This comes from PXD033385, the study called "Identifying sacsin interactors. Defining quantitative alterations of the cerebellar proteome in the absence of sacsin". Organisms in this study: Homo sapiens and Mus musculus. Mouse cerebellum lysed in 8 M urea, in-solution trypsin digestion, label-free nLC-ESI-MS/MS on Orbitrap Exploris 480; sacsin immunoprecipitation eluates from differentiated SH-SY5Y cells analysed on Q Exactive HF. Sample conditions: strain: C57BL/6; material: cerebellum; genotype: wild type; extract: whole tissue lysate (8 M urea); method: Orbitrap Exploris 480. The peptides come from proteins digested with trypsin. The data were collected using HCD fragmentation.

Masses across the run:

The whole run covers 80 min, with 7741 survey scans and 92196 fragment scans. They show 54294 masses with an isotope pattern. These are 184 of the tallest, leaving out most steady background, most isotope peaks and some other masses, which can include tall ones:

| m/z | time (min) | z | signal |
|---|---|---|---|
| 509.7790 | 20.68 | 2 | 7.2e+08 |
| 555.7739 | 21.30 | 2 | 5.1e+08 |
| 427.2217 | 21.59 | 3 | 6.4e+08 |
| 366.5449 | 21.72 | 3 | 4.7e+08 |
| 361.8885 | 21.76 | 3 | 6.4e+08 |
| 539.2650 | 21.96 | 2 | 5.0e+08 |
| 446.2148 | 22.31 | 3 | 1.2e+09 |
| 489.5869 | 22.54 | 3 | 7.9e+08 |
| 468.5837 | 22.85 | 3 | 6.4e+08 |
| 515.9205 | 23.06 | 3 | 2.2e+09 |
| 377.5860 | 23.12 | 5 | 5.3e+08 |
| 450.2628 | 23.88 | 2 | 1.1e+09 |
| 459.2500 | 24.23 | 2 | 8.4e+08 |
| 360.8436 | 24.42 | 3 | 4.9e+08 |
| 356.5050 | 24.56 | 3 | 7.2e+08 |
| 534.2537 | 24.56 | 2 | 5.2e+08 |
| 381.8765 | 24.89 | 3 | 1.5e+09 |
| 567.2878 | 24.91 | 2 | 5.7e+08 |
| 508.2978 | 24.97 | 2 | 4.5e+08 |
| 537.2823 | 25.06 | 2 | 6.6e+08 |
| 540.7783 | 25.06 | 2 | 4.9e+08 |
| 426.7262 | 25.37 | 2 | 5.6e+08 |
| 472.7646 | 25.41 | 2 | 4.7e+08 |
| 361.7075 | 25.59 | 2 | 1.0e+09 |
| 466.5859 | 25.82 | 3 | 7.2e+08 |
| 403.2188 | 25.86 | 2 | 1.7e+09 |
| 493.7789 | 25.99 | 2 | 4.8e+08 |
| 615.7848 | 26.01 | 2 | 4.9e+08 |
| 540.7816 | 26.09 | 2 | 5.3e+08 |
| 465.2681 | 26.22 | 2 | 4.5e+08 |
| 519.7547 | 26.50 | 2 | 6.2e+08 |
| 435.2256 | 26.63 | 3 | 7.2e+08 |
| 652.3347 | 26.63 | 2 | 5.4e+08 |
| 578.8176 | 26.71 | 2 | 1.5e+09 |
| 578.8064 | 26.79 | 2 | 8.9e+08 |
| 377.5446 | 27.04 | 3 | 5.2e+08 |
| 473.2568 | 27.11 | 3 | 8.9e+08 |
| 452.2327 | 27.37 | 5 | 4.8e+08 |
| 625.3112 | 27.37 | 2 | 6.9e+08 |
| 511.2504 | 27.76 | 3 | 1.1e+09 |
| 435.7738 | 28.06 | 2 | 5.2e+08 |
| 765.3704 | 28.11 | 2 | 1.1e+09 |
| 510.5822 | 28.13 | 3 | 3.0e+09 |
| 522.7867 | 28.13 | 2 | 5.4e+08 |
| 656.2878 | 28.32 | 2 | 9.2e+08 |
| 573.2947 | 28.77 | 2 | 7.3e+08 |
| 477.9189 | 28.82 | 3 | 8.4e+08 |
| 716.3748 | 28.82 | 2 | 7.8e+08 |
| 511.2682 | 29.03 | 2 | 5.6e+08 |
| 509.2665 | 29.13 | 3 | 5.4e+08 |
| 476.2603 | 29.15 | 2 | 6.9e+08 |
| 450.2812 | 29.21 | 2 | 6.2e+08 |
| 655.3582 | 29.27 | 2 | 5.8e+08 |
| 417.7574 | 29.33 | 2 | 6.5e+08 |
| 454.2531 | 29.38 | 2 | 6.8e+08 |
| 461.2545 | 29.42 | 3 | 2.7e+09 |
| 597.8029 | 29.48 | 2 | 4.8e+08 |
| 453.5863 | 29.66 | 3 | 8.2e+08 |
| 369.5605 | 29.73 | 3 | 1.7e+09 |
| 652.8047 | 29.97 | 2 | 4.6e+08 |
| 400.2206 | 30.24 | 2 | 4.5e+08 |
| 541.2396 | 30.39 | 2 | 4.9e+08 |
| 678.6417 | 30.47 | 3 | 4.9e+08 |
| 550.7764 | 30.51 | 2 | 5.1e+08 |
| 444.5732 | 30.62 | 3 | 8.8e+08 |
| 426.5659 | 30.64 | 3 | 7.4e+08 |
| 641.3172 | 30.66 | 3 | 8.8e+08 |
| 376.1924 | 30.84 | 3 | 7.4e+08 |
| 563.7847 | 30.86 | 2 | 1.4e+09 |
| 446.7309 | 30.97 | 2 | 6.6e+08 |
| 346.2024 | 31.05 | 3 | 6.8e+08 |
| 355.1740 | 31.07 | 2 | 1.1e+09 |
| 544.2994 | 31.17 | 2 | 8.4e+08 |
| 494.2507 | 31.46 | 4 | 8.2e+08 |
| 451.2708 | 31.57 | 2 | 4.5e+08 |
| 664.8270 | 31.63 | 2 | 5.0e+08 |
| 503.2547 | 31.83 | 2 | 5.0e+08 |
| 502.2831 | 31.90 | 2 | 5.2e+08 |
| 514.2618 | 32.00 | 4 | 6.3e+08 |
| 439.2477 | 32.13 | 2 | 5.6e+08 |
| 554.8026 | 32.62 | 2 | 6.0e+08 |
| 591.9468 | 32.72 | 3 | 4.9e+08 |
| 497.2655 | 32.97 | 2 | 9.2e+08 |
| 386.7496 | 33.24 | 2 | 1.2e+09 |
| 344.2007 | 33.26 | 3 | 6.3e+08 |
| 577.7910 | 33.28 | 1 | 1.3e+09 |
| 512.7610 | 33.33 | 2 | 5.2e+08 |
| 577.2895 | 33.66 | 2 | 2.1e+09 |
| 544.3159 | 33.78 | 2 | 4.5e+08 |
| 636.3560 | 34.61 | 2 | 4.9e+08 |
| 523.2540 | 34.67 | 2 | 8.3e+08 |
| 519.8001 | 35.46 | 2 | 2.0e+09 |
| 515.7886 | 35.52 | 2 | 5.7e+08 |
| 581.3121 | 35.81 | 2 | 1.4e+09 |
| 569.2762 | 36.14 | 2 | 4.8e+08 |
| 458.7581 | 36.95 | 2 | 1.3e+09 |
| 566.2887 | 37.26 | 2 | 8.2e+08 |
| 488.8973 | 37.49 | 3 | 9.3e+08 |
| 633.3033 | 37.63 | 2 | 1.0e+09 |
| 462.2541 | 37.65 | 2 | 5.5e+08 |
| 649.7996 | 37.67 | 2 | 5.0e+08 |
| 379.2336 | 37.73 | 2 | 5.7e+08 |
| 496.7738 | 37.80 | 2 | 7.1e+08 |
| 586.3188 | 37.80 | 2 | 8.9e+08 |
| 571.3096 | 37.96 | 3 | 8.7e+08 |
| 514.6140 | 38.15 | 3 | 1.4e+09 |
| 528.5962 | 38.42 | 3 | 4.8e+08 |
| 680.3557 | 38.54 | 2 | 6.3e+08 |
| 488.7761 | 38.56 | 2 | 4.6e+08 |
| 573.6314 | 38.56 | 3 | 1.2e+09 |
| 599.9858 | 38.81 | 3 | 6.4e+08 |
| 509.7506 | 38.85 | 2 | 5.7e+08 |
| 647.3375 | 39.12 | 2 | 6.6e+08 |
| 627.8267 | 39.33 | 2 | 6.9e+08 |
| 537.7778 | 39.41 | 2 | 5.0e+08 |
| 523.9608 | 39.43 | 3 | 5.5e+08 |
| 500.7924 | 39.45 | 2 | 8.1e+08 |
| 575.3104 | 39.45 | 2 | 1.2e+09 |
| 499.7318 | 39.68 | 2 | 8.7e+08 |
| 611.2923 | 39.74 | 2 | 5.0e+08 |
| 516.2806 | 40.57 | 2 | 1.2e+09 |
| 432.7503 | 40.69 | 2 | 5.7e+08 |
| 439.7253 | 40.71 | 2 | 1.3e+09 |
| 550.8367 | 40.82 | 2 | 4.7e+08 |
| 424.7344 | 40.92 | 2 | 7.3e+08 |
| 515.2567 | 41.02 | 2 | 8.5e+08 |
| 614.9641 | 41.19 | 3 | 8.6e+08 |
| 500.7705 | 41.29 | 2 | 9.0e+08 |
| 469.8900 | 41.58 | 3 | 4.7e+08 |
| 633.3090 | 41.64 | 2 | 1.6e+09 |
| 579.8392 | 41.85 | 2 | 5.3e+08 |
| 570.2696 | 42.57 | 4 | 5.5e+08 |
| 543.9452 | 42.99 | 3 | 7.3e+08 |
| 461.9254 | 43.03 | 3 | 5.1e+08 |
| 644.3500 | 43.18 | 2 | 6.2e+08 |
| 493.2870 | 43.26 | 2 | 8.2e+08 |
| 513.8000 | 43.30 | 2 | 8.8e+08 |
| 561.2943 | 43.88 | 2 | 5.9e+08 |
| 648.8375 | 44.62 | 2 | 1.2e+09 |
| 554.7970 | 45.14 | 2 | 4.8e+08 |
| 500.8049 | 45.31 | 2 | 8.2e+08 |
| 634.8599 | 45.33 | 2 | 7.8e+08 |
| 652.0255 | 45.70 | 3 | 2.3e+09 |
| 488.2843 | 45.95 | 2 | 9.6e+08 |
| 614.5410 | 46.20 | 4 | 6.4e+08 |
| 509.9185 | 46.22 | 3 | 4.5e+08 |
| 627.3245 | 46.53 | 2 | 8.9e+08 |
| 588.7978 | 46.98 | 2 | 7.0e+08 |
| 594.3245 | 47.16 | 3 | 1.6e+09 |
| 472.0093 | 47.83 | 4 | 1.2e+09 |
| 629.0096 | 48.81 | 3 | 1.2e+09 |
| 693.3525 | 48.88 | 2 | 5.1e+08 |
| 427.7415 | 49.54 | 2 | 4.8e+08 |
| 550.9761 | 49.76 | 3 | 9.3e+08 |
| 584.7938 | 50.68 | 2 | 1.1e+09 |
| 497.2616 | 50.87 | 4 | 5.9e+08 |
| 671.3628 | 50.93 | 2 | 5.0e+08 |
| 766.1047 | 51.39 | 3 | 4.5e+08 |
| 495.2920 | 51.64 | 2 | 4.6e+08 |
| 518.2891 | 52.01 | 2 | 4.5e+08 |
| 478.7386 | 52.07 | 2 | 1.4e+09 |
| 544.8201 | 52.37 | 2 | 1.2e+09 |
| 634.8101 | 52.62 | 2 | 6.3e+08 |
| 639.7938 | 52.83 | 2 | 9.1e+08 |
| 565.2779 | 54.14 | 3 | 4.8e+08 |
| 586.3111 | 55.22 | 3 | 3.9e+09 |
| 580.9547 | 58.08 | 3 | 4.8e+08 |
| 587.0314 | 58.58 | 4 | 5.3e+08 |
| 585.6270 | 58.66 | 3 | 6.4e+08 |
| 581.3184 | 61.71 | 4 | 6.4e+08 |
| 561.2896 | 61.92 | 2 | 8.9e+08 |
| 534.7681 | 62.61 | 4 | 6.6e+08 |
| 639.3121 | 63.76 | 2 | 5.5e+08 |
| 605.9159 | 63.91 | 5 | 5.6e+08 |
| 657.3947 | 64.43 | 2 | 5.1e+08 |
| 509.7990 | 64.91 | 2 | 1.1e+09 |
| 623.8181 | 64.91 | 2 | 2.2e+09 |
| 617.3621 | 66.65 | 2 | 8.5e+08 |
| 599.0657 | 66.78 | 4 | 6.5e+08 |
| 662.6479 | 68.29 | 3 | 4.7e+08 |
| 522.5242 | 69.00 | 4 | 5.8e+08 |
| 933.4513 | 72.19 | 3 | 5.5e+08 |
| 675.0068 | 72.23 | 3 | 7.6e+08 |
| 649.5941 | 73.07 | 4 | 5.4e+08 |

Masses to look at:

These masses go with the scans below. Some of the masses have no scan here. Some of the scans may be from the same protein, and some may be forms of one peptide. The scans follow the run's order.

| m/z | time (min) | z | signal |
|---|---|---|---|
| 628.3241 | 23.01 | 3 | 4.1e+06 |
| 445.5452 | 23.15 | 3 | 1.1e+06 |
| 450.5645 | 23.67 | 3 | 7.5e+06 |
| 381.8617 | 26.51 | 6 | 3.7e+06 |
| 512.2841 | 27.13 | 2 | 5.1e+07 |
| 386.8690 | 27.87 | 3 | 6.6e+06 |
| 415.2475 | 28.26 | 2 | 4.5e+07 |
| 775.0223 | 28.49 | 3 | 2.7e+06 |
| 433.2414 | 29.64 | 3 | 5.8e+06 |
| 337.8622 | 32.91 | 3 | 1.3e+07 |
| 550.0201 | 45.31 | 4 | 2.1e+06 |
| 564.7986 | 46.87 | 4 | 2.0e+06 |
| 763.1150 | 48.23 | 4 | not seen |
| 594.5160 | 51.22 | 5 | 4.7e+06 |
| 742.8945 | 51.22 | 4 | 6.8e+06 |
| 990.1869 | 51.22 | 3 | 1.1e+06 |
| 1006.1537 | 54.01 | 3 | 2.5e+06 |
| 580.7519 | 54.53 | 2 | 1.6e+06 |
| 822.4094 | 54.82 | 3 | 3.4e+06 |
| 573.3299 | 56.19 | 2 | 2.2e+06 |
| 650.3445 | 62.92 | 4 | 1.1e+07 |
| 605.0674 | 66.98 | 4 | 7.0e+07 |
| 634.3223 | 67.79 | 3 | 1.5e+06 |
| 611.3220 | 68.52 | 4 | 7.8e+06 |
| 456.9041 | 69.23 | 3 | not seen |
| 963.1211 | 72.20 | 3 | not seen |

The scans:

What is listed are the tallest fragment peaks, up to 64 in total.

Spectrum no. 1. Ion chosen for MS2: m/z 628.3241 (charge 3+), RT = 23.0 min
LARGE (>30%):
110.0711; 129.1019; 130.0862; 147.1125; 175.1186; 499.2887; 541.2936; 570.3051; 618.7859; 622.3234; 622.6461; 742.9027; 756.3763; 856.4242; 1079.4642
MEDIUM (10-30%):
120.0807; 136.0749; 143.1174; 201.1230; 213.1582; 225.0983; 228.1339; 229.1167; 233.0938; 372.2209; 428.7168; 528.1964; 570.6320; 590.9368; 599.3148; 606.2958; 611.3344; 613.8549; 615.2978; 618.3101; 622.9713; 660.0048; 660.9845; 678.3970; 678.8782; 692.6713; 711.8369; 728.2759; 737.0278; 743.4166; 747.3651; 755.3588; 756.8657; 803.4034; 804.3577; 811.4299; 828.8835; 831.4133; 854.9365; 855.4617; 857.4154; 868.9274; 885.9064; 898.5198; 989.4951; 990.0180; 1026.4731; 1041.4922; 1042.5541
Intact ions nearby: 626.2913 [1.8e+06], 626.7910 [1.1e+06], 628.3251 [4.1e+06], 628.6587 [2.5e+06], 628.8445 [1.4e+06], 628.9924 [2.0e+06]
Candidate sequences: {"SSSHEEAITALRQTPQK": 0.99}
Peak labels: 147.1125 -> y1, 372.2209 -> y3, 613.8549 -> y11++, 678.3970 -> y12++, 742.9027 -> y13++, 811.4299 -> y14++, 854.9365 -> y15++, 528.1964 -> b5, 728.2759 -> b7, 756.3763 -> b14++, 868.9274 -> b16++, 129.1019 -> y1-H2O, 130.0862 -> y1-NH3, 228.1339 -> y4-H2O++, 747.3651 -> b14-H2O++, 622.3234 -> prec-H2O+++, 622.6461 -> prec-NH3+++, 110.0711 -> H immonium

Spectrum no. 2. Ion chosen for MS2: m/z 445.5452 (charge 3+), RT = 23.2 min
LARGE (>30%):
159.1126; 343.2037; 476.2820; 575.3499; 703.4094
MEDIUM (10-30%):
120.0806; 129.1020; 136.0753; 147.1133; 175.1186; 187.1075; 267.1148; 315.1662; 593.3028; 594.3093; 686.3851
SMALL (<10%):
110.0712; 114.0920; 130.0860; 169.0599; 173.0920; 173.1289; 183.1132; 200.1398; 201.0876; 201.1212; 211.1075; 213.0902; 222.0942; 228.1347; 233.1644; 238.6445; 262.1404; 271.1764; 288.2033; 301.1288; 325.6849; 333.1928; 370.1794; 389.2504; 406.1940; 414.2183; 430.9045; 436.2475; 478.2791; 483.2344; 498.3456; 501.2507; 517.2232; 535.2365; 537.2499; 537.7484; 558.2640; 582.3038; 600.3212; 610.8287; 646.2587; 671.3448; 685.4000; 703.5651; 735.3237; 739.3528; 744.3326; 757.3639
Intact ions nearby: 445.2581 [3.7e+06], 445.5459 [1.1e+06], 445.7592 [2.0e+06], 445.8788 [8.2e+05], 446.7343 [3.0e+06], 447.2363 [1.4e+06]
Candidate sequences: {"YHISVAEEGSDK": 0.90}
Peak labels: 147.1133 -> y1, 262.1404 -> y2, 406.1940 -> y4, 535.2365 -> y5, 735.3237 -> y7, 301.1288 -> b2, 414.2183 -> b3, 501.2507 -> b4, 600.3212 -> b5, 671.3448 -> b6, 537.2499 -> b10++, 129.1020 -> y1-H2O, 130.0860 -> y1-NH3, 517.2232 -> y5-H2O, 646.2587 -> y6-H2O, 483.2344 -> b4-H2O, 582.3038 -> b5-H2O, 110.0712 -> H immonium, 136.0753 -> Y immonium, 537.7484 -> b10++ iso1

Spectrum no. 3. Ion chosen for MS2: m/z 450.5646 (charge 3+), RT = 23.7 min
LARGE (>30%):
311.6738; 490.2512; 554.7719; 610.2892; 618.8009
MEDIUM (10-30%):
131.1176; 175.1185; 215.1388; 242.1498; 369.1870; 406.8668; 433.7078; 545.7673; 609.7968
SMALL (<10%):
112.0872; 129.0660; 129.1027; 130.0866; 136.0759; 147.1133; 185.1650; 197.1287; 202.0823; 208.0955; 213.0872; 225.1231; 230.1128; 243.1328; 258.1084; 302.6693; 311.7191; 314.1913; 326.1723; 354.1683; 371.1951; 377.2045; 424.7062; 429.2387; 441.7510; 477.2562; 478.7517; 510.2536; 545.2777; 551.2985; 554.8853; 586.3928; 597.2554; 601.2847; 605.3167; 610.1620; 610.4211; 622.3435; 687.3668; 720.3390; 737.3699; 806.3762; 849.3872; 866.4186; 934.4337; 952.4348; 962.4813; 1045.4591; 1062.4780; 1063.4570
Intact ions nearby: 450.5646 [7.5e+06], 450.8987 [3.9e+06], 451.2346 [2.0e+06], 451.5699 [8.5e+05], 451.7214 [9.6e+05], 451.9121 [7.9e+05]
Candidate sequences: {"LQELEDQYRR": 0.99}
Peak labels: 175.1185 -> y1, 622.3435 -> y4, 311.6738 -> y4++, 737.3699 -> y5, 369.1870 -> y5++, 866.4186 -> y6, 433.7078 -> y6++, 490.2512 -> y7++, 554.7719 -> y8++, 618.8009 -> y9++, 242.1498 -> b2, 371.1951 -> b3, 314.1913 -> y2-NH3, 477.2562 -> y3-NH3, 605.3167 -> y4-NH3, 720.3390 -> y5-NH3, 849.3872 -> y6-NH3, 424.7062 -> y6-H2O++, 545.7673 -> y8-H2O++, 609.7968 -> y9-H2O++, 610.2892 -> y9-NH3++, 225.1231 -> b2-NH3, 354.1683 -> b3-NH3, 215.1388 -> int. EL-CO, 230.1128 -> int. QE-CO, 243.1328 -> int. EL, 258.1084 -> int. QE, 112.0872 -> R-NH3 immonium, 136.0759 -> Y immonium

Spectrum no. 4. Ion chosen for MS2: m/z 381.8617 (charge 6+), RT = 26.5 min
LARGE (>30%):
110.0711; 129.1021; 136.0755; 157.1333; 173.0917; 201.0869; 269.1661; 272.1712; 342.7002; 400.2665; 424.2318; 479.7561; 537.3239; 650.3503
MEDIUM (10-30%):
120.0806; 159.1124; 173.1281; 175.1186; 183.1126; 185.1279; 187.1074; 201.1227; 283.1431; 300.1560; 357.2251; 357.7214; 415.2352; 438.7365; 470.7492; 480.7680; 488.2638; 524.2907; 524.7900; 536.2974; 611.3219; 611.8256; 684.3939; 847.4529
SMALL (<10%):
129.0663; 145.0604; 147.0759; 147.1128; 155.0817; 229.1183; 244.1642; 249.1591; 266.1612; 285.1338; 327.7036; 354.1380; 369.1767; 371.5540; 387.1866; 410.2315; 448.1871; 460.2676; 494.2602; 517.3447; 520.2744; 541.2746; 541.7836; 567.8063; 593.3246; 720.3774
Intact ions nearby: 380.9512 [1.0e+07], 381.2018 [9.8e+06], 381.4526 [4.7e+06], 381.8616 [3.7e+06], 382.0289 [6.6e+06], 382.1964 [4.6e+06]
Candidate sequences: {"SGVTDHYALDDHHALHLTRK": 0.90}
Peak labels: 147.1128 -> y1, 517.3447 -> y4, 327.7036 -> y5++, 371.5540 -> y9+++, 145.0604 -> b2, 129.1021 -> y1-H2O, 110.0711 -> H immonium, 136.0755 -> Y immonium
Another precursor seems to contribute: AEVSSSIYFHKPR (4+, m/z 380.95): 175.1186 -> y1, 201.0869 -> b2, 272.1712 -> y2, 300.1560 -> b3, 387.1866 -> b4, 400.2665 -> y3, 537.3239 -> y4, 684.3939 -> y5, 847.4529 -> y6

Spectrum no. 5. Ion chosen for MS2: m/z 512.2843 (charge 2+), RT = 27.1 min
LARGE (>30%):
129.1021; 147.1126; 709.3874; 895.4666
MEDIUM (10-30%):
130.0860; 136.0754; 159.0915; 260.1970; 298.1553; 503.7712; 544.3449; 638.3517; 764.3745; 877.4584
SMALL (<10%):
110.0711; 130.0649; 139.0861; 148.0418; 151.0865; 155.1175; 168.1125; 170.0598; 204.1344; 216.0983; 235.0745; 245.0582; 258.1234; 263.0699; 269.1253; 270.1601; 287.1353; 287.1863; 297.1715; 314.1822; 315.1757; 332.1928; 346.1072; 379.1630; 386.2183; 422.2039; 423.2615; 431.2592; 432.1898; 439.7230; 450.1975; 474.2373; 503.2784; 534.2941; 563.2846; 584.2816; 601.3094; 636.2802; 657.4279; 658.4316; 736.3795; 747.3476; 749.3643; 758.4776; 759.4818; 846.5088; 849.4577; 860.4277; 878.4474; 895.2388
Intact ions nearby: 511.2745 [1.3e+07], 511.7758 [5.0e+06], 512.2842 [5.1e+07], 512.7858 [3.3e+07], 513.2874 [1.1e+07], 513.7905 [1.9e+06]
Candidate sequences: {"KWASQYLK": 0.99}
Peak labels: 147.1126 -> y1, 260.1970 -> y2, 423.2615 -> y3, 638.3517 -> y5, 709.3874 -> y6, 895.4666 -> y7, 386.2183 -> b3, 601.3094 -> b5, 764.3745 -> b6, 877.4584 -> b7, 129.1021 -> y1-H2O, 130.0860 -> y1-NH3, 534.2941 -> y4-NH3, 878.4474 -> y7-NH3, 439.7230 -> y7-NH3++, 297.1715 -> b2-H2O, 298.1553 -> b2-NH3, 584.2816 -> b5-NH3, 747.3476 -> b6-NH3, 860.4277 -> b7-NH3, 287.1863 -> a2, 736.3795 -> a6, 849.4577 -> a7, 503.2784 -> prec-H2O++, 503.7712 -> prec-NH3++, 216.0983 -> int. SQ, 258.1234 -> int. WA, 269.1253 -> int. ASQ-H2O, 287.1353 -> int. ASQ, 379.1630 -> int. SQY, 450.1975 -> int. ASQY, 136.0754 -> Y immonium, 159.0915 -> W immonium

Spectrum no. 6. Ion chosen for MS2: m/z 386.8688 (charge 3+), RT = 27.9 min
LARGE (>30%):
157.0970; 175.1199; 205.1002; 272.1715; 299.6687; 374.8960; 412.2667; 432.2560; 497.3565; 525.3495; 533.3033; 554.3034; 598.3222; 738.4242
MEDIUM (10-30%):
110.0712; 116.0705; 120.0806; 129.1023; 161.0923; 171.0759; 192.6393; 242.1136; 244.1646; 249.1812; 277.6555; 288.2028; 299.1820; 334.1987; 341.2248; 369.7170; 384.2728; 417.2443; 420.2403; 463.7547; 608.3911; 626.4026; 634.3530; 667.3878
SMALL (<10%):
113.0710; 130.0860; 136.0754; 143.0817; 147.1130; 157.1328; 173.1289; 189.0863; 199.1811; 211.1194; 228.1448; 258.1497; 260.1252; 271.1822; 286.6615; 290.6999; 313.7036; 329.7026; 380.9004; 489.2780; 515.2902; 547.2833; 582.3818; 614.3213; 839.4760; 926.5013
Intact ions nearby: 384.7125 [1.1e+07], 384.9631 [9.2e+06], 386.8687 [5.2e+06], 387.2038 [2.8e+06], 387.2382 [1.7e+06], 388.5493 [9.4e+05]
Candidate sequences: {"TMSTALHELR": 0.99}
Peak labels: 175.1199 -> y1, 288.2028 -> y2, 417.2443 -> y3, 554.3034 -> y4, 277.6555 -> y4++, 667.3878 -> y5, 334.1987 -> y5++, 738.4242 -> y6, 369.7170 -> y6++, 839.4760 -> y7, 420.2403 -> y7++, 926.5013 -> y8, 463.7547 -> y8++, 205.1002 -> a2, 242.1136 -> int. STA-H2O, 260.1252 -> int. STA, 110.0712 -> H immonium

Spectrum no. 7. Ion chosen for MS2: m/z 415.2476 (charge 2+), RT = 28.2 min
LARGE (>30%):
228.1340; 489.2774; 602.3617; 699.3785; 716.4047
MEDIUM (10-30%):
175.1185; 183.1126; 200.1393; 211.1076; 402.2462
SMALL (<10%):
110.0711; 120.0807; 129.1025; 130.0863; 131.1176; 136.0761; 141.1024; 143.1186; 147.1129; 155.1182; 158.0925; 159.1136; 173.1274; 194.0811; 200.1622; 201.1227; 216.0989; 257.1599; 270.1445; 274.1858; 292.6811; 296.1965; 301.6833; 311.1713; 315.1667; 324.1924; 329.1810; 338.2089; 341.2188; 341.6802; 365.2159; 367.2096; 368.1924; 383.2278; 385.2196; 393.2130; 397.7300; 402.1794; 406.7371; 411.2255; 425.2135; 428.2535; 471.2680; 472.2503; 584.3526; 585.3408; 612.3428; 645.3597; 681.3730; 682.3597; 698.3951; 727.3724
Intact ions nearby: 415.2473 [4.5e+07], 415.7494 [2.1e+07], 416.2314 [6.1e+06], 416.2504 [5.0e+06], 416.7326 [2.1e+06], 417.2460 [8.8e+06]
Candidate sequences: {"LNLSQVR": 0.90}
Peak labels: 175.1185 -> y1, 274.1858 -> y2, 402.2462 -> y3, 489.2774 -> y4, 602.3617 -> y5, 301.6833 -> y5++, 716.4047 -> y6, 228.1340 -> b2, 341.2188 -> b3, 428.2535 -> b4, 158.0925 -> y1-NH3, 257.1599 -> y2-NH3, 385.2196 -> y3-NH3, 471.2680 -> y4-H2O, 472.2503 -> y4-NH3, 584.3526 -> y5-H2O, 585.3408 -> y5-NH3, 292.6811 -> y5-H2O++, 698.3951 -> y6-H2O, 699.3785 -> y6-NH3, 211.1076 -> b2-NH3, 324.1924 -> b3-NH3, 411.2255 -> b4-NH3, 200.1393 -> a2, 406.7371 -> prec-NH3++, 173.1274 -> int. LS-CO, 183.1126 -> int. LS-H2O, 201.1227 -> int. LS, 216.0989 -> int. SQ, 311.1713 -> int. LSQ-H2O, 315.1667 -> int. NLS, 329.1810 -> int. LSQ

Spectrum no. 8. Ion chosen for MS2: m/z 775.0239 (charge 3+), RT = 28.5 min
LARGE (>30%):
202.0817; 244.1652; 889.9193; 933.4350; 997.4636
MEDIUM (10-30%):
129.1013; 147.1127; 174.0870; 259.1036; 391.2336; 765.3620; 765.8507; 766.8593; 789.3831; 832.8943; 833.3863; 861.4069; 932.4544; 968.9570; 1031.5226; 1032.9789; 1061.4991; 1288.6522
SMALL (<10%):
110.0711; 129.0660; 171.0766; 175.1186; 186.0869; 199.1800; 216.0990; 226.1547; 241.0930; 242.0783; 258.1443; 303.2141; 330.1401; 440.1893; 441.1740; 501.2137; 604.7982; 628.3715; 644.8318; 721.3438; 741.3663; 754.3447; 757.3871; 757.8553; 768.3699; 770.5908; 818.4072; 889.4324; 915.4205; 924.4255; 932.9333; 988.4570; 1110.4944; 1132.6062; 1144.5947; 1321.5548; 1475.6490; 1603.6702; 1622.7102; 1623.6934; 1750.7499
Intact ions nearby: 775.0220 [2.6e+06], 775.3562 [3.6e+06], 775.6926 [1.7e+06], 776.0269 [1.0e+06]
Candidate sequences: {"NSGAGASGGSGSGEN[Deamidated]GRVVSQDFPK": 0.90}
Peak labels: 147.1127 -> y1, 244.1652 -> y2, 391.2336 -> y3, 721.3438 -> y6, 1132.6062 -> y10, 789.3831 -> y15++, 832.8943 -> y16++, 861.4069 -> y17++, 889.9193 -> y18++, 933.4350 -> y19++, 968.9570 -> y20++, 997.4636 -> y21++, 1032.9789 -> y22++, 1061.4991 -> y23++, 202.0817 -> b2, 259.1036 -> b3, 330.1401 -> b4, 129.1013 -> y1-H2O, 226.1547 -> y2-H2O, 924.4255 -> y19-H2O++, 988.4570 -> y21-H2O++, 241.0930 -> b3-H2O, 242.0783 -> b3-NH3, 440.1893 -> b6-H2O, 441.1740 -> b6-NH3, 174.0870 -> a2, 129.0660 -> int. GA, 186.0869 -> int. GAG, 216.0990 -> int. SQ

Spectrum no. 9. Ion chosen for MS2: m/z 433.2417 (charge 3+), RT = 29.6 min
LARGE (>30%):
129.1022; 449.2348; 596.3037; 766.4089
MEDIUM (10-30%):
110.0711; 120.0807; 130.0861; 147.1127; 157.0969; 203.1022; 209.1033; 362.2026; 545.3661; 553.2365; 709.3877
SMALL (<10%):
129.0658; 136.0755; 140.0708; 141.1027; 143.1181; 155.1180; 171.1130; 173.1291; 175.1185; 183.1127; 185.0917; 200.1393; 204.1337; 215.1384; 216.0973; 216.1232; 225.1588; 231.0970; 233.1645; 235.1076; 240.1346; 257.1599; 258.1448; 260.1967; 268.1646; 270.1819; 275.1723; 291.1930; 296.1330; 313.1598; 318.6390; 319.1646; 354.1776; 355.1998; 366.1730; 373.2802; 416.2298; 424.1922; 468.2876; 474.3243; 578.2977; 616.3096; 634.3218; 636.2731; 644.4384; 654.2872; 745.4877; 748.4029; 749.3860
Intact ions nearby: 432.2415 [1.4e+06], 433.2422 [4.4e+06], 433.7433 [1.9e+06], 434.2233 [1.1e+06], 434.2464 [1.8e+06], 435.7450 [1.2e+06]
Candidate sequences: {"HASQETVATILK": 0.99}
Peak labels: 147.1127 -> y1, 260.1967 -> y2, 373.2802 -> y3, 474.3243 -> y4, 545.3661 -> y5, 644.4384 -> y6, 745.4877 -> y7, 209.1033 -> b2, 296.1330 -> b3, 424.1922 -> b4, 553.2365 -> b5, 654.2872 -> b6, 129.1022 -> y1-H2O, 130.0861 -> y1-NH3, 636.2731 -> b6-H2O, 318.6390 -> b6-H2O++, 110.0711 -> H immonium

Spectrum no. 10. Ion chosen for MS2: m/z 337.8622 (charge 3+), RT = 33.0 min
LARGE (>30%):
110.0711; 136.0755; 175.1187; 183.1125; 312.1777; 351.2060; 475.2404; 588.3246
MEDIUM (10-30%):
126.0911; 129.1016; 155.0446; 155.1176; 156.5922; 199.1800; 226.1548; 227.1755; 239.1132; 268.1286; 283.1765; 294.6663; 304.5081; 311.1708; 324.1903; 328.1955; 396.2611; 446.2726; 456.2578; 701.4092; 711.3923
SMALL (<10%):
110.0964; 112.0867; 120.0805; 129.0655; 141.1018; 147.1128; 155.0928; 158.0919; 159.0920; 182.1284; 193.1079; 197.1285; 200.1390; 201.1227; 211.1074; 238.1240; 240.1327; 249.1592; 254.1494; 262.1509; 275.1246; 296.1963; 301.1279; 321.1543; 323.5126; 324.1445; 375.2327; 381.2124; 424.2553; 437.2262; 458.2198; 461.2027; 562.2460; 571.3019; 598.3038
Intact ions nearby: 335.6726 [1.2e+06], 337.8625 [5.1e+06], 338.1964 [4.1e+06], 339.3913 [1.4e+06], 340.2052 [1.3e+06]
Candidate sequences: {"GAS[Dehydrated]LLLYHR": 0.85}
Peak labels: 175.1187 -> y1, 312.1777 -> y2, 156.5922 -> y2++, 475.2404 -> y3, 238.1240 -> y3++, 588.3246 -> y4, 294.6663 -> y4++, 701.4092 -> y5, 351.2060 -> y5++, 129.0655 -> b2, 311.1708 -> b4, 424.2553 -> b5, 158.0919 -> y1-NH3, 571.3019 -> y4-NH3, 283.1765 -> a4, 396.2611 -> a5, 155.1176 -> int. S[Dehydrated]L-CO, 183.1125 -> int. S[Dehydrated]L, 199.1800 -> int. LL-CO, 227.1755 -> int. LL, 254.1494 -> int. AS[Dehydrated]L, 296.1963 -> int. S[Dehydrated]LL, 301.1279 -> int. YH, 110.0711 -> H immonium, 112.0867 -> R-NH3 immonium, 136.0755 -> Y immonium

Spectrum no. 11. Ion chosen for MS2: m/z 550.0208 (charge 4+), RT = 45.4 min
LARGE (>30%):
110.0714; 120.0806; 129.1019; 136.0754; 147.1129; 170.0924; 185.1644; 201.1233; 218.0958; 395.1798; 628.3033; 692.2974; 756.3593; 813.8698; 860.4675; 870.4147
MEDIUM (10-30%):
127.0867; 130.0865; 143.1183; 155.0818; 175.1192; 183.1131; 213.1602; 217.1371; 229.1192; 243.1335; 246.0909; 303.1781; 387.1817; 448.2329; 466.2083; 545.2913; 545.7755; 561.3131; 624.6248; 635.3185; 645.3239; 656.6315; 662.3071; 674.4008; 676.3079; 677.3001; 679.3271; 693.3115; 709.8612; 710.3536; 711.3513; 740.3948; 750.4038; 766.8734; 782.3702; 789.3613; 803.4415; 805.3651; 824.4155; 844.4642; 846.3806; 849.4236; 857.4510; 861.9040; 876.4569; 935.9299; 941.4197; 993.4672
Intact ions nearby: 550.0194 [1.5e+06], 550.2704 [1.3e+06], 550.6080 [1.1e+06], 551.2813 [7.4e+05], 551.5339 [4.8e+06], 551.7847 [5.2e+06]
Candidate sequences: {"LVNMLDAVRENQHNMEQR": 0.90}
Peak labels: 175.1192 -> y1, 303.1781 -> y2, 677.3001 -> y5, 756.3593 -> y12++, 813.8698 -> y13++, 870.4147 -> y14++, 935.9299 -> y15++, 662.3071 -> y16+++, 213.1602 -> b2, 805.3651 -> y13-NH3++, 861.9040 -> y14-NH3++, 185.1644 -> a2, 110.0714 -> H immonium

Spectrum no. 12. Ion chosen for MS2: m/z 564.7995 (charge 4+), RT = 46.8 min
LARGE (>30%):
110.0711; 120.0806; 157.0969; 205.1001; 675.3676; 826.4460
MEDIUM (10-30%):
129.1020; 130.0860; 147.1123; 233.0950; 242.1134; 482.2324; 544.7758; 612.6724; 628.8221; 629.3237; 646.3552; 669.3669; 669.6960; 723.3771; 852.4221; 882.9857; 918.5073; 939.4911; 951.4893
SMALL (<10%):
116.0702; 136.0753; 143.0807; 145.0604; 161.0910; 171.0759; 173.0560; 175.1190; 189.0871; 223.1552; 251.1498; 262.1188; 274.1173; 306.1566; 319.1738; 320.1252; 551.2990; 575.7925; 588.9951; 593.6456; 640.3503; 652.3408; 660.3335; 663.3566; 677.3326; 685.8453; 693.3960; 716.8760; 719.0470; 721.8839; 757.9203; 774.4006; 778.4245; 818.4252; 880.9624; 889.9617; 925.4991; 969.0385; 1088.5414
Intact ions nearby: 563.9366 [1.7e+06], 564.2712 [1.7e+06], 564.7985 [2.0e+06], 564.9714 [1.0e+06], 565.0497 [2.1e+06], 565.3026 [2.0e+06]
Relative to scan 6, this peptide measures about 1097.58 Da heavier. Shifted by that mass, divided by the ion's charge: scan 6's y4++ to 826.4460 (y13++ here), y5++ to 882.9857 (y14++ here), y6++ to 918.5073 (y15++ here), y7++ to 969.0385 (y16++ here).
Candidate sequences: {"TMSTALHELRELERQNTVK": 0.99}
Peak labels: 147.1123 -> y1, 693.3960 -> y11++, 757.9203 -> y12++, 826.4460 -> y13++, 551.2990 -> y13+++, 882.9857 -> y14++, 588.9951 -> y14+++, 918.5073 -> y15++, 612.6724 -> y15+++, 969.0385 -> y16++, 646.3552 -> y16+++, 675.3676 -> y17+++, 719.0470 -> y18+++, 233.0950 -> b2, 320.1252 -> b3, 129.1020 -> y1-H2O, 130.0860 -> y1-NH3, 205.1001 -> a2, 161.0910 -> int. ST-CO, 171.0759 -> int. ST-H2O, 189.0871 -> int. ST, 223.1552 -> int. LH-CO, 251.1498 -> int. LH, 110.0711 -> H immonium
Another precursor seems to contribute: DGFNPAHVEAGLYGSR (3+, m/z 563.94): 173.0560 -> b2, 175.1190 -> y1, 319.1738 -> y3, 482.2324 -> y4, 652.3408 -> y6, 723.3771 -> y7, 852.4221 -> y8, 951.4893 -> y9, 1088.5414 -> y10

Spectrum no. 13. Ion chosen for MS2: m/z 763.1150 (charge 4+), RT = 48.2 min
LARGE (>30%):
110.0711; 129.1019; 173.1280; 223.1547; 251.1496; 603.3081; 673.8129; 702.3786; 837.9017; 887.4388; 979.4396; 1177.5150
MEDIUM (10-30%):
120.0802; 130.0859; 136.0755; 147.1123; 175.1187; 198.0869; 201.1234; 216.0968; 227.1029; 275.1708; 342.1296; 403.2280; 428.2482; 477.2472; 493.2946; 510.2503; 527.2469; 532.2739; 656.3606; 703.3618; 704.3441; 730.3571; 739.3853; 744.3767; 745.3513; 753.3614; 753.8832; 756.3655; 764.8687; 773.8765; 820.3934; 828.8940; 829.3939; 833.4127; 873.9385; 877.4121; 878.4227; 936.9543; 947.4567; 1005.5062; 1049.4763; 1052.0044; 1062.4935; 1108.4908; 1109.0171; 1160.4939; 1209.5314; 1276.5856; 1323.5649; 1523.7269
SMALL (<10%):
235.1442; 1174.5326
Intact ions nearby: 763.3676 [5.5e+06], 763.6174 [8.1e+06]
Candidate sequences: {"HLPEPESSKPEDLSQVVDDNMVAEQQK": 0.99}
Peak labels: 147.1123 -> y1, 275.1708 -> y2, 403.2280 -> y3, 532.2739 -> y4, 603.3081 -> y5, 702.3786 -> y6, 833.4127 -> y7, 947.4567 -> y8, 1062.4935 -> y9, 1177.5150 -> y10, 1276.5856 -> y11, 251.1496 -> b2, 477.2472 -> b4, 877.4121 -> b8, 1005.5062 -> b9, 673.8129 -> b12++, 730.3571 -> b13++, 773.8765 -> b14++, 837.9017 -> b15++, 887.4388 -> b16++, 936.9543 -> b17++, 1052.0044 -> b19++, 1109.0171 -> b20++, 1174.5326 -> b21++, 129.1019 -> y1-H2O, 130.0859 -> y1-NH3, 1160.4939 -> y10-NH3, 764.8687 -> b14-H2O++, 828.8940 -> b15-H2O++, 829.3939 -> b15-NH3++, 878.4227 -> b16-H2O++, 223.1547 -> a2, 173.1280 -> int. LS-CO, 198.0869 -> int. SQ-H2O, 201.1234 -> int. LS, 216.0968 -> int. SQ, 227.1029 -> int. PE, 342.1296 -> int. PED, 428.2482 -> int. LSQV, 110.0711 -> H immonium

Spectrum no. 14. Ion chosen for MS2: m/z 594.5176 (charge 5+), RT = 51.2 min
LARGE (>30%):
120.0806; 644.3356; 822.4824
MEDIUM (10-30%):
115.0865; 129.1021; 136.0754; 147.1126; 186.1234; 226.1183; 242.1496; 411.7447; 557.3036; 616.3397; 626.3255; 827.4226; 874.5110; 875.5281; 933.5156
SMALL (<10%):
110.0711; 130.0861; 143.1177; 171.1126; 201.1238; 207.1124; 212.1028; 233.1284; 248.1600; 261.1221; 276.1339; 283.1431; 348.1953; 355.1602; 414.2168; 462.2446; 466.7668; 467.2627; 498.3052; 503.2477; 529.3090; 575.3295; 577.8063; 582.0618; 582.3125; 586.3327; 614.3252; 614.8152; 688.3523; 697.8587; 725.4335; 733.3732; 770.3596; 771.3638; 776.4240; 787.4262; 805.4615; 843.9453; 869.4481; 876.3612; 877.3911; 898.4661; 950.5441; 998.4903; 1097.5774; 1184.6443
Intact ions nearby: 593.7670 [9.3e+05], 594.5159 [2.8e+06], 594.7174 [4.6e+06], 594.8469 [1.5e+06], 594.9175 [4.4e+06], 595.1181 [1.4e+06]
Candidate sequences: {"ERLSASPQEVGKPYLESFQPNLHITK": 0.99}
Peak labels: 147.1126 -> y1, 248.1600 -> y2, 498.3052 -> y4, 725.4335 -> y6, 822.4824 -> y7, 411.7447 -> y7++, 950.5441 -> y8, 1184.6443 -> y10, 843.9453 -> y14++, 557.3036 -> b5, 644.3356 -> b6, 869.4481 -> b8, 998.4903 -> b9, 129.1021 -> y1-H2O, 130.0861 -> y1-NH3, 805.4615 -> y7-NH3, 933.5156 -> y8-NH3, 466.7668 -> y8-H2O++, 467.2627 -> y8-NH3++, 626.3255 -> b6-H2O, 529.3090 -> a5, 616.3397 -> a6, 186.1234 -> int. GK, 201.1238 -> int. LS, 212.1028 -> int. PN, 226.1183 -> int. PQ, 233.1284 -> int. PY-CO, 261.1221 -> int. PY, 276.1339 -> int. FQ, 355.1602 -> int. PQE, 462.2446 -> int. PNLH, 503.2477 -> int. PYLE, 575.3295 -> int. PNLHI, 110.0711 -> H immonium, 120.0806 -> F immonium, 136.0754 -> Y immonium

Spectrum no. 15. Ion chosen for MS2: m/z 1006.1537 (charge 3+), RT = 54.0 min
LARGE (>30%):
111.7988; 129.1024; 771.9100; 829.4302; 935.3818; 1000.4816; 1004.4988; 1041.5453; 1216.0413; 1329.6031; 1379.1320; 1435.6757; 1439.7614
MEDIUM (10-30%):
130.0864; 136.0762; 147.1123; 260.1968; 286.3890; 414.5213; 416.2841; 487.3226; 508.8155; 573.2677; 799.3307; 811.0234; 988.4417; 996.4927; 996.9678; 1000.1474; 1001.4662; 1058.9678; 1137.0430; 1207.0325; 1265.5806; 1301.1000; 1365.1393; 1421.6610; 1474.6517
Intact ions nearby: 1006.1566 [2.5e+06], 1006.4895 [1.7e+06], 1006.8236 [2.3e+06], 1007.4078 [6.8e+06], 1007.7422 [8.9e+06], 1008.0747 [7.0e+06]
Candidate sequences: {"NSFERGEDPLVDDQNERDINSVAGVLK": 0.90}
Peak labels: 147.1123 -> y1, 260.1968 -> y2, 416.2841 -> y4, 487.3226 -> y5, 771.9100 -> y14++, 829.4302 -> y15++, 1041.5453 -> y19++, 935.3818 -> b8, 573.2677 -> b10++, 1474.6517 -> b13, 1001.4662 -> b17++, 1058.9678 -> b18++, 1216.0413 -> b21++, 1265.5806 -> b22++, 1301.1000 -> b23++, 1329.6031 -> b24++, 1379.1320 -> b25++, 1435.6757 -> b26++, 129.1024 -> y1-H2O, 130.0864 -> y1-NH3, 1207.0325 -> b21-H2O++, 1000.1474 -> prec-H2O+++, 1000.4816 -> prec-NH3+++

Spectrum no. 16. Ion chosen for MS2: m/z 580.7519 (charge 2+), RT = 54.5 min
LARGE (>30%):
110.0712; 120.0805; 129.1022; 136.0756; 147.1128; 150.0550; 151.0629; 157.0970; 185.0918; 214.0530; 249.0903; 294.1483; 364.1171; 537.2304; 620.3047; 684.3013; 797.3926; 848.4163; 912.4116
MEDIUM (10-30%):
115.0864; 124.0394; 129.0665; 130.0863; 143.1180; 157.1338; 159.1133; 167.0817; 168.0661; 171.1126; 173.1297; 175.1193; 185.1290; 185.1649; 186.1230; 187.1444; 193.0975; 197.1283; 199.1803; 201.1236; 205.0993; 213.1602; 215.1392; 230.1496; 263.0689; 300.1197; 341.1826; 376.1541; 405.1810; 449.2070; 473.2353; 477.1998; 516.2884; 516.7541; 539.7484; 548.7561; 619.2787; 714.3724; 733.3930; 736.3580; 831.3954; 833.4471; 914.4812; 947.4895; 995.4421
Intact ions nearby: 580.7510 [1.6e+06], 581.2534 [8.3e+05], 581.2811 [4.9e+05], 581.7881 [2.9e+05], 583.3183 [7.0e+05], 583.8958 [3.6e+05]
Candidate sequences: {"TM[Oxidation]DIFNEM[Oxidation]K": 0.99}
Peak labels: 147.1128 -> y1, 294.1483 -> y2, 537.2304 -> y4, 684.3013 -> y5, 797.3926 -> y6, 912.4116 -> y7, 249.0903 -> b2, 364.1171 -> b3, 477.1998 -> b4, 129.1022 -> y1-H2O, 130.0863 -> y1-NH3, 230.1496 -> y2-CH4SO, 405.1810 -> y3-H2O, 473.2353 -> y4-CH4SO, 620.3047 -> y5-CH4SO, 848.4163 -> y7-CH4SO, 185.0918 -> b2-CH4SO, 300.1197 -> b3-CH4SO, 449.2070 -> a4, 548.7561 -> prec-CH4SO++, 376.1541 -> int. M[Oxidation]DI, 120.0805 -> F immonium

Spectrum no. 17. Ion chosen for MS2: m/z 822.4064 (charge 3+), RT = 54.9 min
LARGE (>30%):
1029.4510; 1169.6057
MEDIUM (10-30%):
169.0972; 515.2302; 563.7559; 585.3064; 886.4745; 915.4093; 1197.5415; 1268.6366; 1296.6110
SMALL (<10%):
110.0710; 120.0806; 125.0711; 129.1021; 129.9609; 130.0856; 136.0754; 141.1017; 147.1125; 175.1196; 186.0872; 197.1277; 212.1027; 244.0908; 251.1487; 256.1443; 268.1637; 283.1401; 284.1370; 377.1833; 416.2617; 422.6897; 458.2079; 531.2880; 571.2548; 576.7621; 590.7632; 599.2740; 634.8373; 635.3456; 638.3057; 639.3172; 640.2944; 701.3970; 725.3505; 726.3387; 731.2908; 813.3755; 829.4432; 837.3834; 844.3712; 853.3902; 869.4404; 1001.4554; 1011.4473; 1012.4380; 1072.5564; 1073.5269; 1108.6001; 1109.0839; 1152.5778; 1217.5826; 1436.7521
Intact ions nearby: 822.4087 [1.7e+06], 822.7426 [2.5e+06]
Candidate sequences: {"RGNAGDC[Carbamidomethyl]LANPAVPWGQGIDIQR": 0.99}
Peak labels: 175.1196 -> y1, 416.2617 -> y3, 531.2880 -> y4, 701.3970 -> y6, 886.4745 -> y8, 1072.5564 -> y9, 1169.6057 -> y10, 585.3064 -> y10++, 634.8373 -> y11++, 1436.7521 -> y13, 571.2548 -> b6, 731.2908 -> b7, 844.3712 -> b8, 422.6897 -> b8++, 915.4093 -> b9, 458.2079 -> b9++, 1029.4510 -> b10, 515.2302 -> b10++, 563.7559 -> b11++, 1197.5415 -> b12, 599.2740 -> b12++, 1296.6110 -> b13, 869.4404 -> y8-NH3, 1152.5778 -> y10-NH3, 1011.4473 -> b10-H2O, 590.7632 -> b12-NH3++, 640.2944 -> b13-NH3++, 1001.4554 -> a10, 141.1017 -> int. PA-CO, 169.0972 -> int. PA, 186.0872 -> int. NA, 197.1277 -> int. VP, 212.1027 -> int. NP, 244.0908 -> int. AGD, 256.1443 -> int. PW-CO, 268.1637 -> int. PAV, 283.1401 -> int. ANP, 284.1370 -> int. PW

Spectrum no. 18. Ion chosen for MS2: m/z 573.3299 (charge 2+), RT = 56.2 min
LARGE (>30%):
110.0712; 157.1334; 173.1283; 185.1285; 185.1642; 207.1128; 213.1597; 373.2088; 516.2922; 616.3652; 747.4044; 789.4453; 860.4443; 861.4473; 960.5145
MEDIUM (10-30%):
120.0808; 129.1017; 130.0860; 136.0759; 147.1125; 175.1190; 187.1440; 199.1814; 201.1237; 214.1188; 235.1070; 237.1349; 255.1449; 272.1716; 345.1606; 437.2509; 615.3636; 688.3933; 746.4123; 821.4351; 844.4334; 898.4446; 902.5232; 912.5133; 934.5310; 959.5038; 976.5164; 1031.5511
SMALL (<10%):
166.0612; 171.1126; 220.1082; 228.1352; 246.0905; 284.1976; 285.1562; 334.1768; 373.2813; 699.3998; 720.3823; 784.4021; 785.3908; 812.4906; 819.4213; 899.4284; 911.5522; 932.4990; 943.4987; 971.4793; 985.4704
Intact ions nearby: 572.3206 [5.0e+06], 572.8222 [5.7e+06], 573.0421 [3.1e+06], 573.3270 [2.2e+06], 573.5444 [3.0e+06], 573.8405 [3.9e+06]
Candidate sequences: {"SFVINIVPEK": 0.90}
Peak labels: 147.1125 -> y1, 373.2088 -> y3, 699.3998 -> y6, 812.4906 -> y7, 911.5522 -> y8, 235.1070 -> b2, 334.1768 -> b3, 129.1017 -> y1-H2O, 130.0860 -> y1-NH3, 207.1128 -> a2, 120.0808 -> F immonium

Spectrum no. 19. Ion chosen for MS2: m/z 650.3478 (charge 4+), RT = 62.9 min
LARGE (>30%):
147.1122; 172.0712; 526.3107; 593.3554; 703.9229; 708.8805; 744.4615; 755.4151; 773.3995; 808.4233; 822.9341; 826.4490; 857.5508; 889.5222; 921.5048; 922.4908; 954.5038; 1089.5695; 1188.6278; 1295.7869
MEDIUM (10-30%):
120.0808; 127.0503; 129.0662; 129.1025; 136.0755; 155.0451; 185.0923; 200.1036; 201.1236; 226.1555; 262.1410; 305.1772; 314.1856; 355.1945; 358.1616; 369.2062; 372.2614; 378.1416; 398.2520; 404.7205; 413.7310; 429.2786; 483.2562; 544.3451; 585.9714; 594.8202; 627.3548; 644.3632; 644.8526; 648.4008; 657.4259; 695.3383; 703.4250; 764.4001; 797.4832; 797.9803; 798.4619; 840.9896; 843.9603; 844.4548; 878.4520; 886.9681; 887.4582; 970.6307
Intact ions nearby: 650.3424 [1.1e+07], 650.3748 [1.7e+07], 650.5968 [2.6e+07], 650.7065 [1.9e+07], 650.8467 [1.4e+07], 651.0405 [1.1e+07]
Candidate sequences: {"RLQQTQAQVEEVVDIMRVNVDK": 0.99}
Peak labels: 147.1122 -> y1, 262.1410 -> y2, 1089.5695 -> y9, 1188.6278 -> y10, 594.8202 -> y10++, 644.3632 -> y11++, 708.8805 -> y12++, 773.3995 -> y13++, 822.9341 -> y14++, 886.9681 -> y15++, 922.4908 -> y16++, 398.2520 -> b3, 526.3107 -> b4, 627.3548 -> b5, 314.1856 -> b5++, 755.4151 -> b6, 826.4490 -> b7, 413.7310 -> b7++, 954.5038 -> b8, 129.1025 -> y1-H2O, 764.4001 -> y13-H2O++, 878.4520 -> y15-NH3++, 305.1772 -> b5-H2O++, 369.2062 -> b6-H2O++, 404.7205 -> b7-H2O++, 798.4619 -> a7, 358.1616 -> int. VEE
Another precursor seems to contribute: GNPSGIQPDLLISLTAPKK (3+, m/z 650.37): 172.0712 -> b2, 372.2614 -> y3, 544.3451 -> y5, 657.4259 -> y6, 744.4615 -> y7, 970.6307 -> y9, 1295.7869 -> y12

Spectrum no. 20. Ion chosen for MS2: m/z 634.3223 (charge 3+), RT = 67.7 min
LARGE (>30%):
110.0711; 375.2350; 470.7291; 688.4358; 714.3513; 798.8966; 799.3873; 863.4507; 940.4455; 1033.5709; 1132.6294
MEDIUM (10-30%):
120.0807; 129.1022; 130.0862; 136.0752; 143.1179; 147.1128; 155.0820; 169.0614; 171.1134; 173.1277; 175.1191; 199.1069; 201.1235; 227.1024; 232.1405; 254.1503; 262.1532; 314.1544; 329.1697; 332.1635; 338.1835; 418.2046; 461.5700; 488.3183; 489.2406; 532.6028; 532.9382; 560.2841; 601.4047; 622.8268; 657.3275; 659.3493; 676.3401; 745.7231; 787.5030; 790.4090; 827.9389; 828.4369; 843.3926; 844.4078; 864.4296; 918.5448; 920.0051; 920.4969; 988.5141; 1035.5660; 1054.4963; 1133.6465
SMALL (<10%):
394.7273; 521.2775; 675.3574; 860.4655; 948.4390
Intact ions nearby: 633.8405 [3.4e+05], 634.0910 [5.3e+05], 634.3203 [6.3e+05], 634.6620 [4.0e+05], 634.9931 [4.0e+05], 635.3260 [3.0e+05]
Candidate sequences: {"MSIFVVGINPEGPAAADGR": 0.99}
Peak labels: 175.1191 -> y1, 232.1405 -> y2, 418.2046 -> y4, 489.2406 -> y5, 560.2841 -> y6, 657.3275 -> y7, 329.1697 -> y7++, 714.3513 -> y8, 843.3926 -> y9, 940.4455 -> y10, 470.7291 -> y10++, 1054.4963 -> y11, 332.1635 -> b3, 314.1544 -> b3-H2O, 659.3493 -> b6-H2O, 120.0807 -> F immonium

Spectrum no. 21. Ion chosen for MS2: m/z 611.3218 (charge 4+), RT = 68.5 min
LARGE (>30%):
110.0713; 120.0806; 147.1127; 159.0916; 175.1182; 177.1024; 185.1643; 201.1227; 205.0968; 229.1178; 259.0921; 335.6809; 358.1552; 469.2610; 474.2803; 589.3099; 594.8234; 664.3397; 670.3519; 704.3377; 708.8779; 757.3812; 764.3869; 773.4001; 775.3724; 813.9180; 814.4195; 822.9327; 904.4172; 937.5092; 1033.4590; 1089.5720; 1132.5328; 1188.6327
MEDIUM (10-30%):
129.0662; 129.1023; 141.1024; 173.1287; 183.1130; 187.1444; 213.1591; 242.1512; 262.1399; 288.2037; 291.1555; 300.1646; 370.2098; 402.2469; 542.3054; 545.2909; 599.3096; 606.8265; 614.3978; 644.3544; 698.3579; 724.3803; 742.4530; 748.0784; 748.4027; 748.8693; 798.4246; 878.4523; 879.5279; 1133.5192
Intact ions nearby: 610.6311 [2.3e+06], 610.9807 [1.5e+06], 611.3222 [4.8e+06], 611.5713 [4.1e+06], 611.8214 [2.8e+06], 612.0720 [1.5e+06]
Relative to scan 19, this peptide measures about 156.10 Da lighter. The peaks in common include that scan's y2, y9, y10, y10++, y11++, y12++, y13++ and y14++. Moved by the same mass: that scan's b3 to 242.1512 (b2 here), b4 to 370.2098 (b3 here), b6 to 599.3096 (b5 here), b7 to 670.3519 (b6 here).
Candidate sequences: {"LQQTQAQVEEVVDIMRVNVDK": 0.99}
Peak labels: 147.1127 -> y1, 262.1399 -> y2, 1089.5720 -> y9, 545.2909 -> y9++, 1188.6327 -> y10, 594.8234 -> y10++, 644.3544 -> y11++, 708.8779 -> y12++, 773.4001 -> y13++, 822.9327 -> y14++, 242.1512 -> b2, 370.2098 -> b3, 599.3096 -> b5, 670.3519 -> b6, 129.1023 -> y1-H2O, 764.3869 -> y13-H2O++, 814.4195 -> y14-NH3++, 878.4523 -> y15-NH3++, 606.8265 -> prec-H2O++++

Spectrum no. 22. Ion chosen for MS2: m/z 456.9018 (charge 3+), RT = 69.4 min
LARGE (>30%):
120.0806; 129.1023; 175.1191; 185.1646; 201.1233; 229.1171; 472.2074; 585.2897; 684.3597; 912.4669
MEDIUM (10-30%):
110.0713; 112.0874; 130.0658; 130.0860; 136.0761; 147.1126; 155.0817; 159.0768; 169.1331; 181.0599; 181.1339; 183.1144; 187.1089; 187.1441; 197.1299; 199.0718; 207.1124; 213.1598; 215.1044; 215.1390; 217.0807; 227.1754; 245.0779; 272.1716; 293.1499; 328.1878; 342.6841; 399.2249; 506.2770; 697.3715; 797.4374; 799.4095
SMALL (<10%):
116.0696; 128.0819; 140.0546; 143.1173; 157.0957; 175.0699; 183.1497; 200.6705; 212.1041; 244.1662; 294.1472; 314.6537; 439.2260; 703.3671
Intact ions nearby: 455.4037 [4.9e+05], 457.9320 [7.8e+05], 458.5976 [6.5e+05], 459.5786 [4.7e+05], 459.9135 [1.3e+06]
Candidate sequences: {"EDLVDLVLC[Carbamidomethyl]HR": 0.99}
Peak labels: 175.1191 -> y1, 472.2074 -> y3, 585.2897 -> y4, 293.1499 -> y4++, 684.3597 -> y5, 342.6841 -> y5++, 797.4374 -> y6, 399.2249 -> y6++, 912.4669 -> y7, 506.2770 -> y8++, 245.0779 -> b2, 439.2260 -> b4-H2O, 217.0807 -> a2, 328.1878 -> int. DLV, 110.0713 -> H immonium, 112.0874 -> R-NH3 immonium

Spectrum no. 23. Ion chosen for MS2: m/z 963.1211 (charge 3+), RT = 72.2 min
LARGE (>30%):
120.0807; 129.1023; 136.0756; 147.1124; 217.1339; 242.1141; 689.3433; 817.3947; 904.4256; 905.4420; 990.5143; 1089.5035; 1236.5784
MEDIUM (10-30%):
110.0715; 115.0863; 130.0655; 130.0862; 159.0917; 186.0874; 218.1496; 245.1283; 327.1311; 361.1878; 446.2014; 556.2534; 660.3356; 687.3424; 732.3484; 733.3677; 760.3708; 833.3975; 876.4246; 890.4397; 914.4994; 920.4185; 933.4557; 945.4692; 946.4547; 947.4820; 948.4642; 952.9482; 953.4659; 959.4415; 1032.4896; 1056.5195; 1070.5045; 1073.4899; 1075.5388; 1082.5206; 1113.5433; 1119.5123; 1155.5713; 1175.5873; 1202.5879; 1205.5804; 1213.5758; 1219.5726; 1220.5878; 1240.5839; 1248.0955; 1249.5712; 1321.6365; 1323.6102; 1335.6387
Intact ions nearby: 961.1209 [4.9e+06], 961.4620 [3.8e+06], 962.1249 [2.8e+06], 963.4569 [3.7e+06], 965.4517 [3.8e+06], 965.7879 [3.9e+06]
Candidate sequences: {"SGPFGQVFRP[Oxidation]DNFIFGQC[Carbamidomethyl]GAGNNWAK": 0.30}
Peak labels: 147.1124 -> y1, 218.1496 -> y2, 689.3433 -> y6, 760.3708 -> y7, 817.3947 -> y8, 1323.6102 -> y23++, 242.1141 -> b3, 446.2014 -> b5, 129.1023 -> y1-H2O, 130.0862 -> y1-NH3, 556.2534 -> b6-H2O, 1119.5123 -> b21-H2O++, 186.0874 -> int. GAG, 120.0807 -> F immonium, 159.0917 -> W immonium

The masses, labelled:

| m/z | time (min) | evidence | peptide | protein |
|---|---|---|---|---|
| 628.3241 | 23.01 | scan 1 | SSSHEEAITALRQTPQK | Patj |
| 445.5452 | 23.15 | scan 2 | YHISVAEEGSDK | Vps13a |
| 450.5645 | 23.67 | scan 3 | LQELEDQYRR | Kif1a |
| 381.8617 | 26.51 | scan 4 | SGVTDHYALDDHHALHLTRK | Mccc2 |
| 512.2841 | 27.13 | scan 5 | KWASQYLK | Erp29 |
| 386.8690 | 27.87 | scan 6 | TMSTALHELR | Srgap3 |
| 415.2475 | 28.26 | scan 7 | LNLSQVR | Ddx1 |
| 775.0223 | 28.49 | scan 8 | NSGAGASGGSGSGEN[Deamidated]GRVVSQDFPK | Gria1 |
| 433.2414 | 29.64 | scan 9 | HASQETVATILK | Patj |
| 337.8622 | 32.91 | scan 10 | GAS[Dehydrated]LLLYHR | Srgap3 (or a close relative) |
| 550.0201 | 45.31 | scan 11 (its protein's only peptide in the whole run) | LVNMLDAVRENQHNMEQR | Cavin2 (rests on one peptide) |
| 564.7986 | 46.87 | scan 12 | TMSTALHELRELERQNTVK | Srgap3 |
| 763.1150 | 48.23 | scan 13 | HLPEPESSKPEDLSQVVDDNMVAEQQK | Patj |
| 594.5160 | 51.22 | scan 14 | ERLSASPQEVGKPYLESFQPNLHITK | Rtn4 |
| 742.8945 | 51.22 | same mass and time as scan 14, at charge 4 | ERLSASPQEVGKPYLESFQPNLHITK | Rtn4 |
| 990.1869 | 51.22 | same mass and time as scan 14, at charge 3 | ERLSASPQEVGKPYLESFQPNLHITK | Rtn4 |
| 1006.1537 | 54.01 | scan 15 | NSFERGEDPLVDDQNERDINSVAGVLK | Srgap3 |
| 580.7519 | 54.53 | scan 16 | TM[Oxidation]DIFNEM[Oxidation]K | Rtn4 |
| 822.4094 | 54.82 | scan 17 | RGNAGDC[Carbamidomethyl]LANPAVPWGQGIDIQR | Gria1 |
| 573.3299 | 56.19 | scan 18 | SFVINIVPEK | Vps13a |
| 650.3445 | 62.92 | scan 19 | RLQQTQAQVEEVVDIMRVNVDK | Vamp1 |
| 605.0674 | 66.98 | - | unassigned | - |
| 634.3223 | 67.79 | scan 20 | MSIFVVGINPEGPAAADGR | Patj |
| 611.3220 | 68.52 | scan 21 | LQQTQAQVEEVVDIMRVNVDK | Vamp1 |
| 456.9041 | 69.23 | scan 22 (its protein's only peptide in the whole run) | EDLVDLVLC[Carbamidomethyl]HR | Rnf34 (rests on one peptide) |
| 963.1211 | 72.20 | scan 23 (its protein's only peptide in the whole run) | SGPFGQVFRP[Oxidation]DNFIFGQC[Carbamidomethyl]GAGNNWAK (only a guess) | TUBB8, if the peptide is right (rests on one peptide) |

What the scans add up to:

- Scans 1, 9, 13 and 20: 4 peptides of InaD-like protein (Patj, Q63ZW7). These scans cover residues 1268-1286, 1370-1396, 1530-1546 and 1625-1636 of its 1834 residues.
- Scans 2 and 18: 2 peptides of Intermembrane lipid transfer protein VPS13A (Vps13a, Q5H8C4). These scans cover residues 2069-2078 and 2316-2327 of its 3166 residues.
- Scans 6, 10, 12 and 15: 4 peptides of SLIT-ROBO Rho GTPase-activating protein 3 (Srgap3, Q812A2). These scans cover residues 555-581, 768-776 and 967-985 of its 1099 residues. 1 of the peptides could also come from a close relative.
- Scans 8 and 17: 2 peptides of Glutamate receptor 1 (Gria1, P23818). These scans cover residues 317-339 and 862-886 of its 907 residues.
- Scans 14 and 16: 2 peptides of Reticulon-4 (Rtn4, Q99P72). These scans cover residues 348-356 and 763-788 of its 1162 residues.
- Scans 19 and 21: 2 peptides of Vesicle-associated membrane protein 1 (Vamp1, Q62442). These scans cover residues 33-54 of its 118 residues.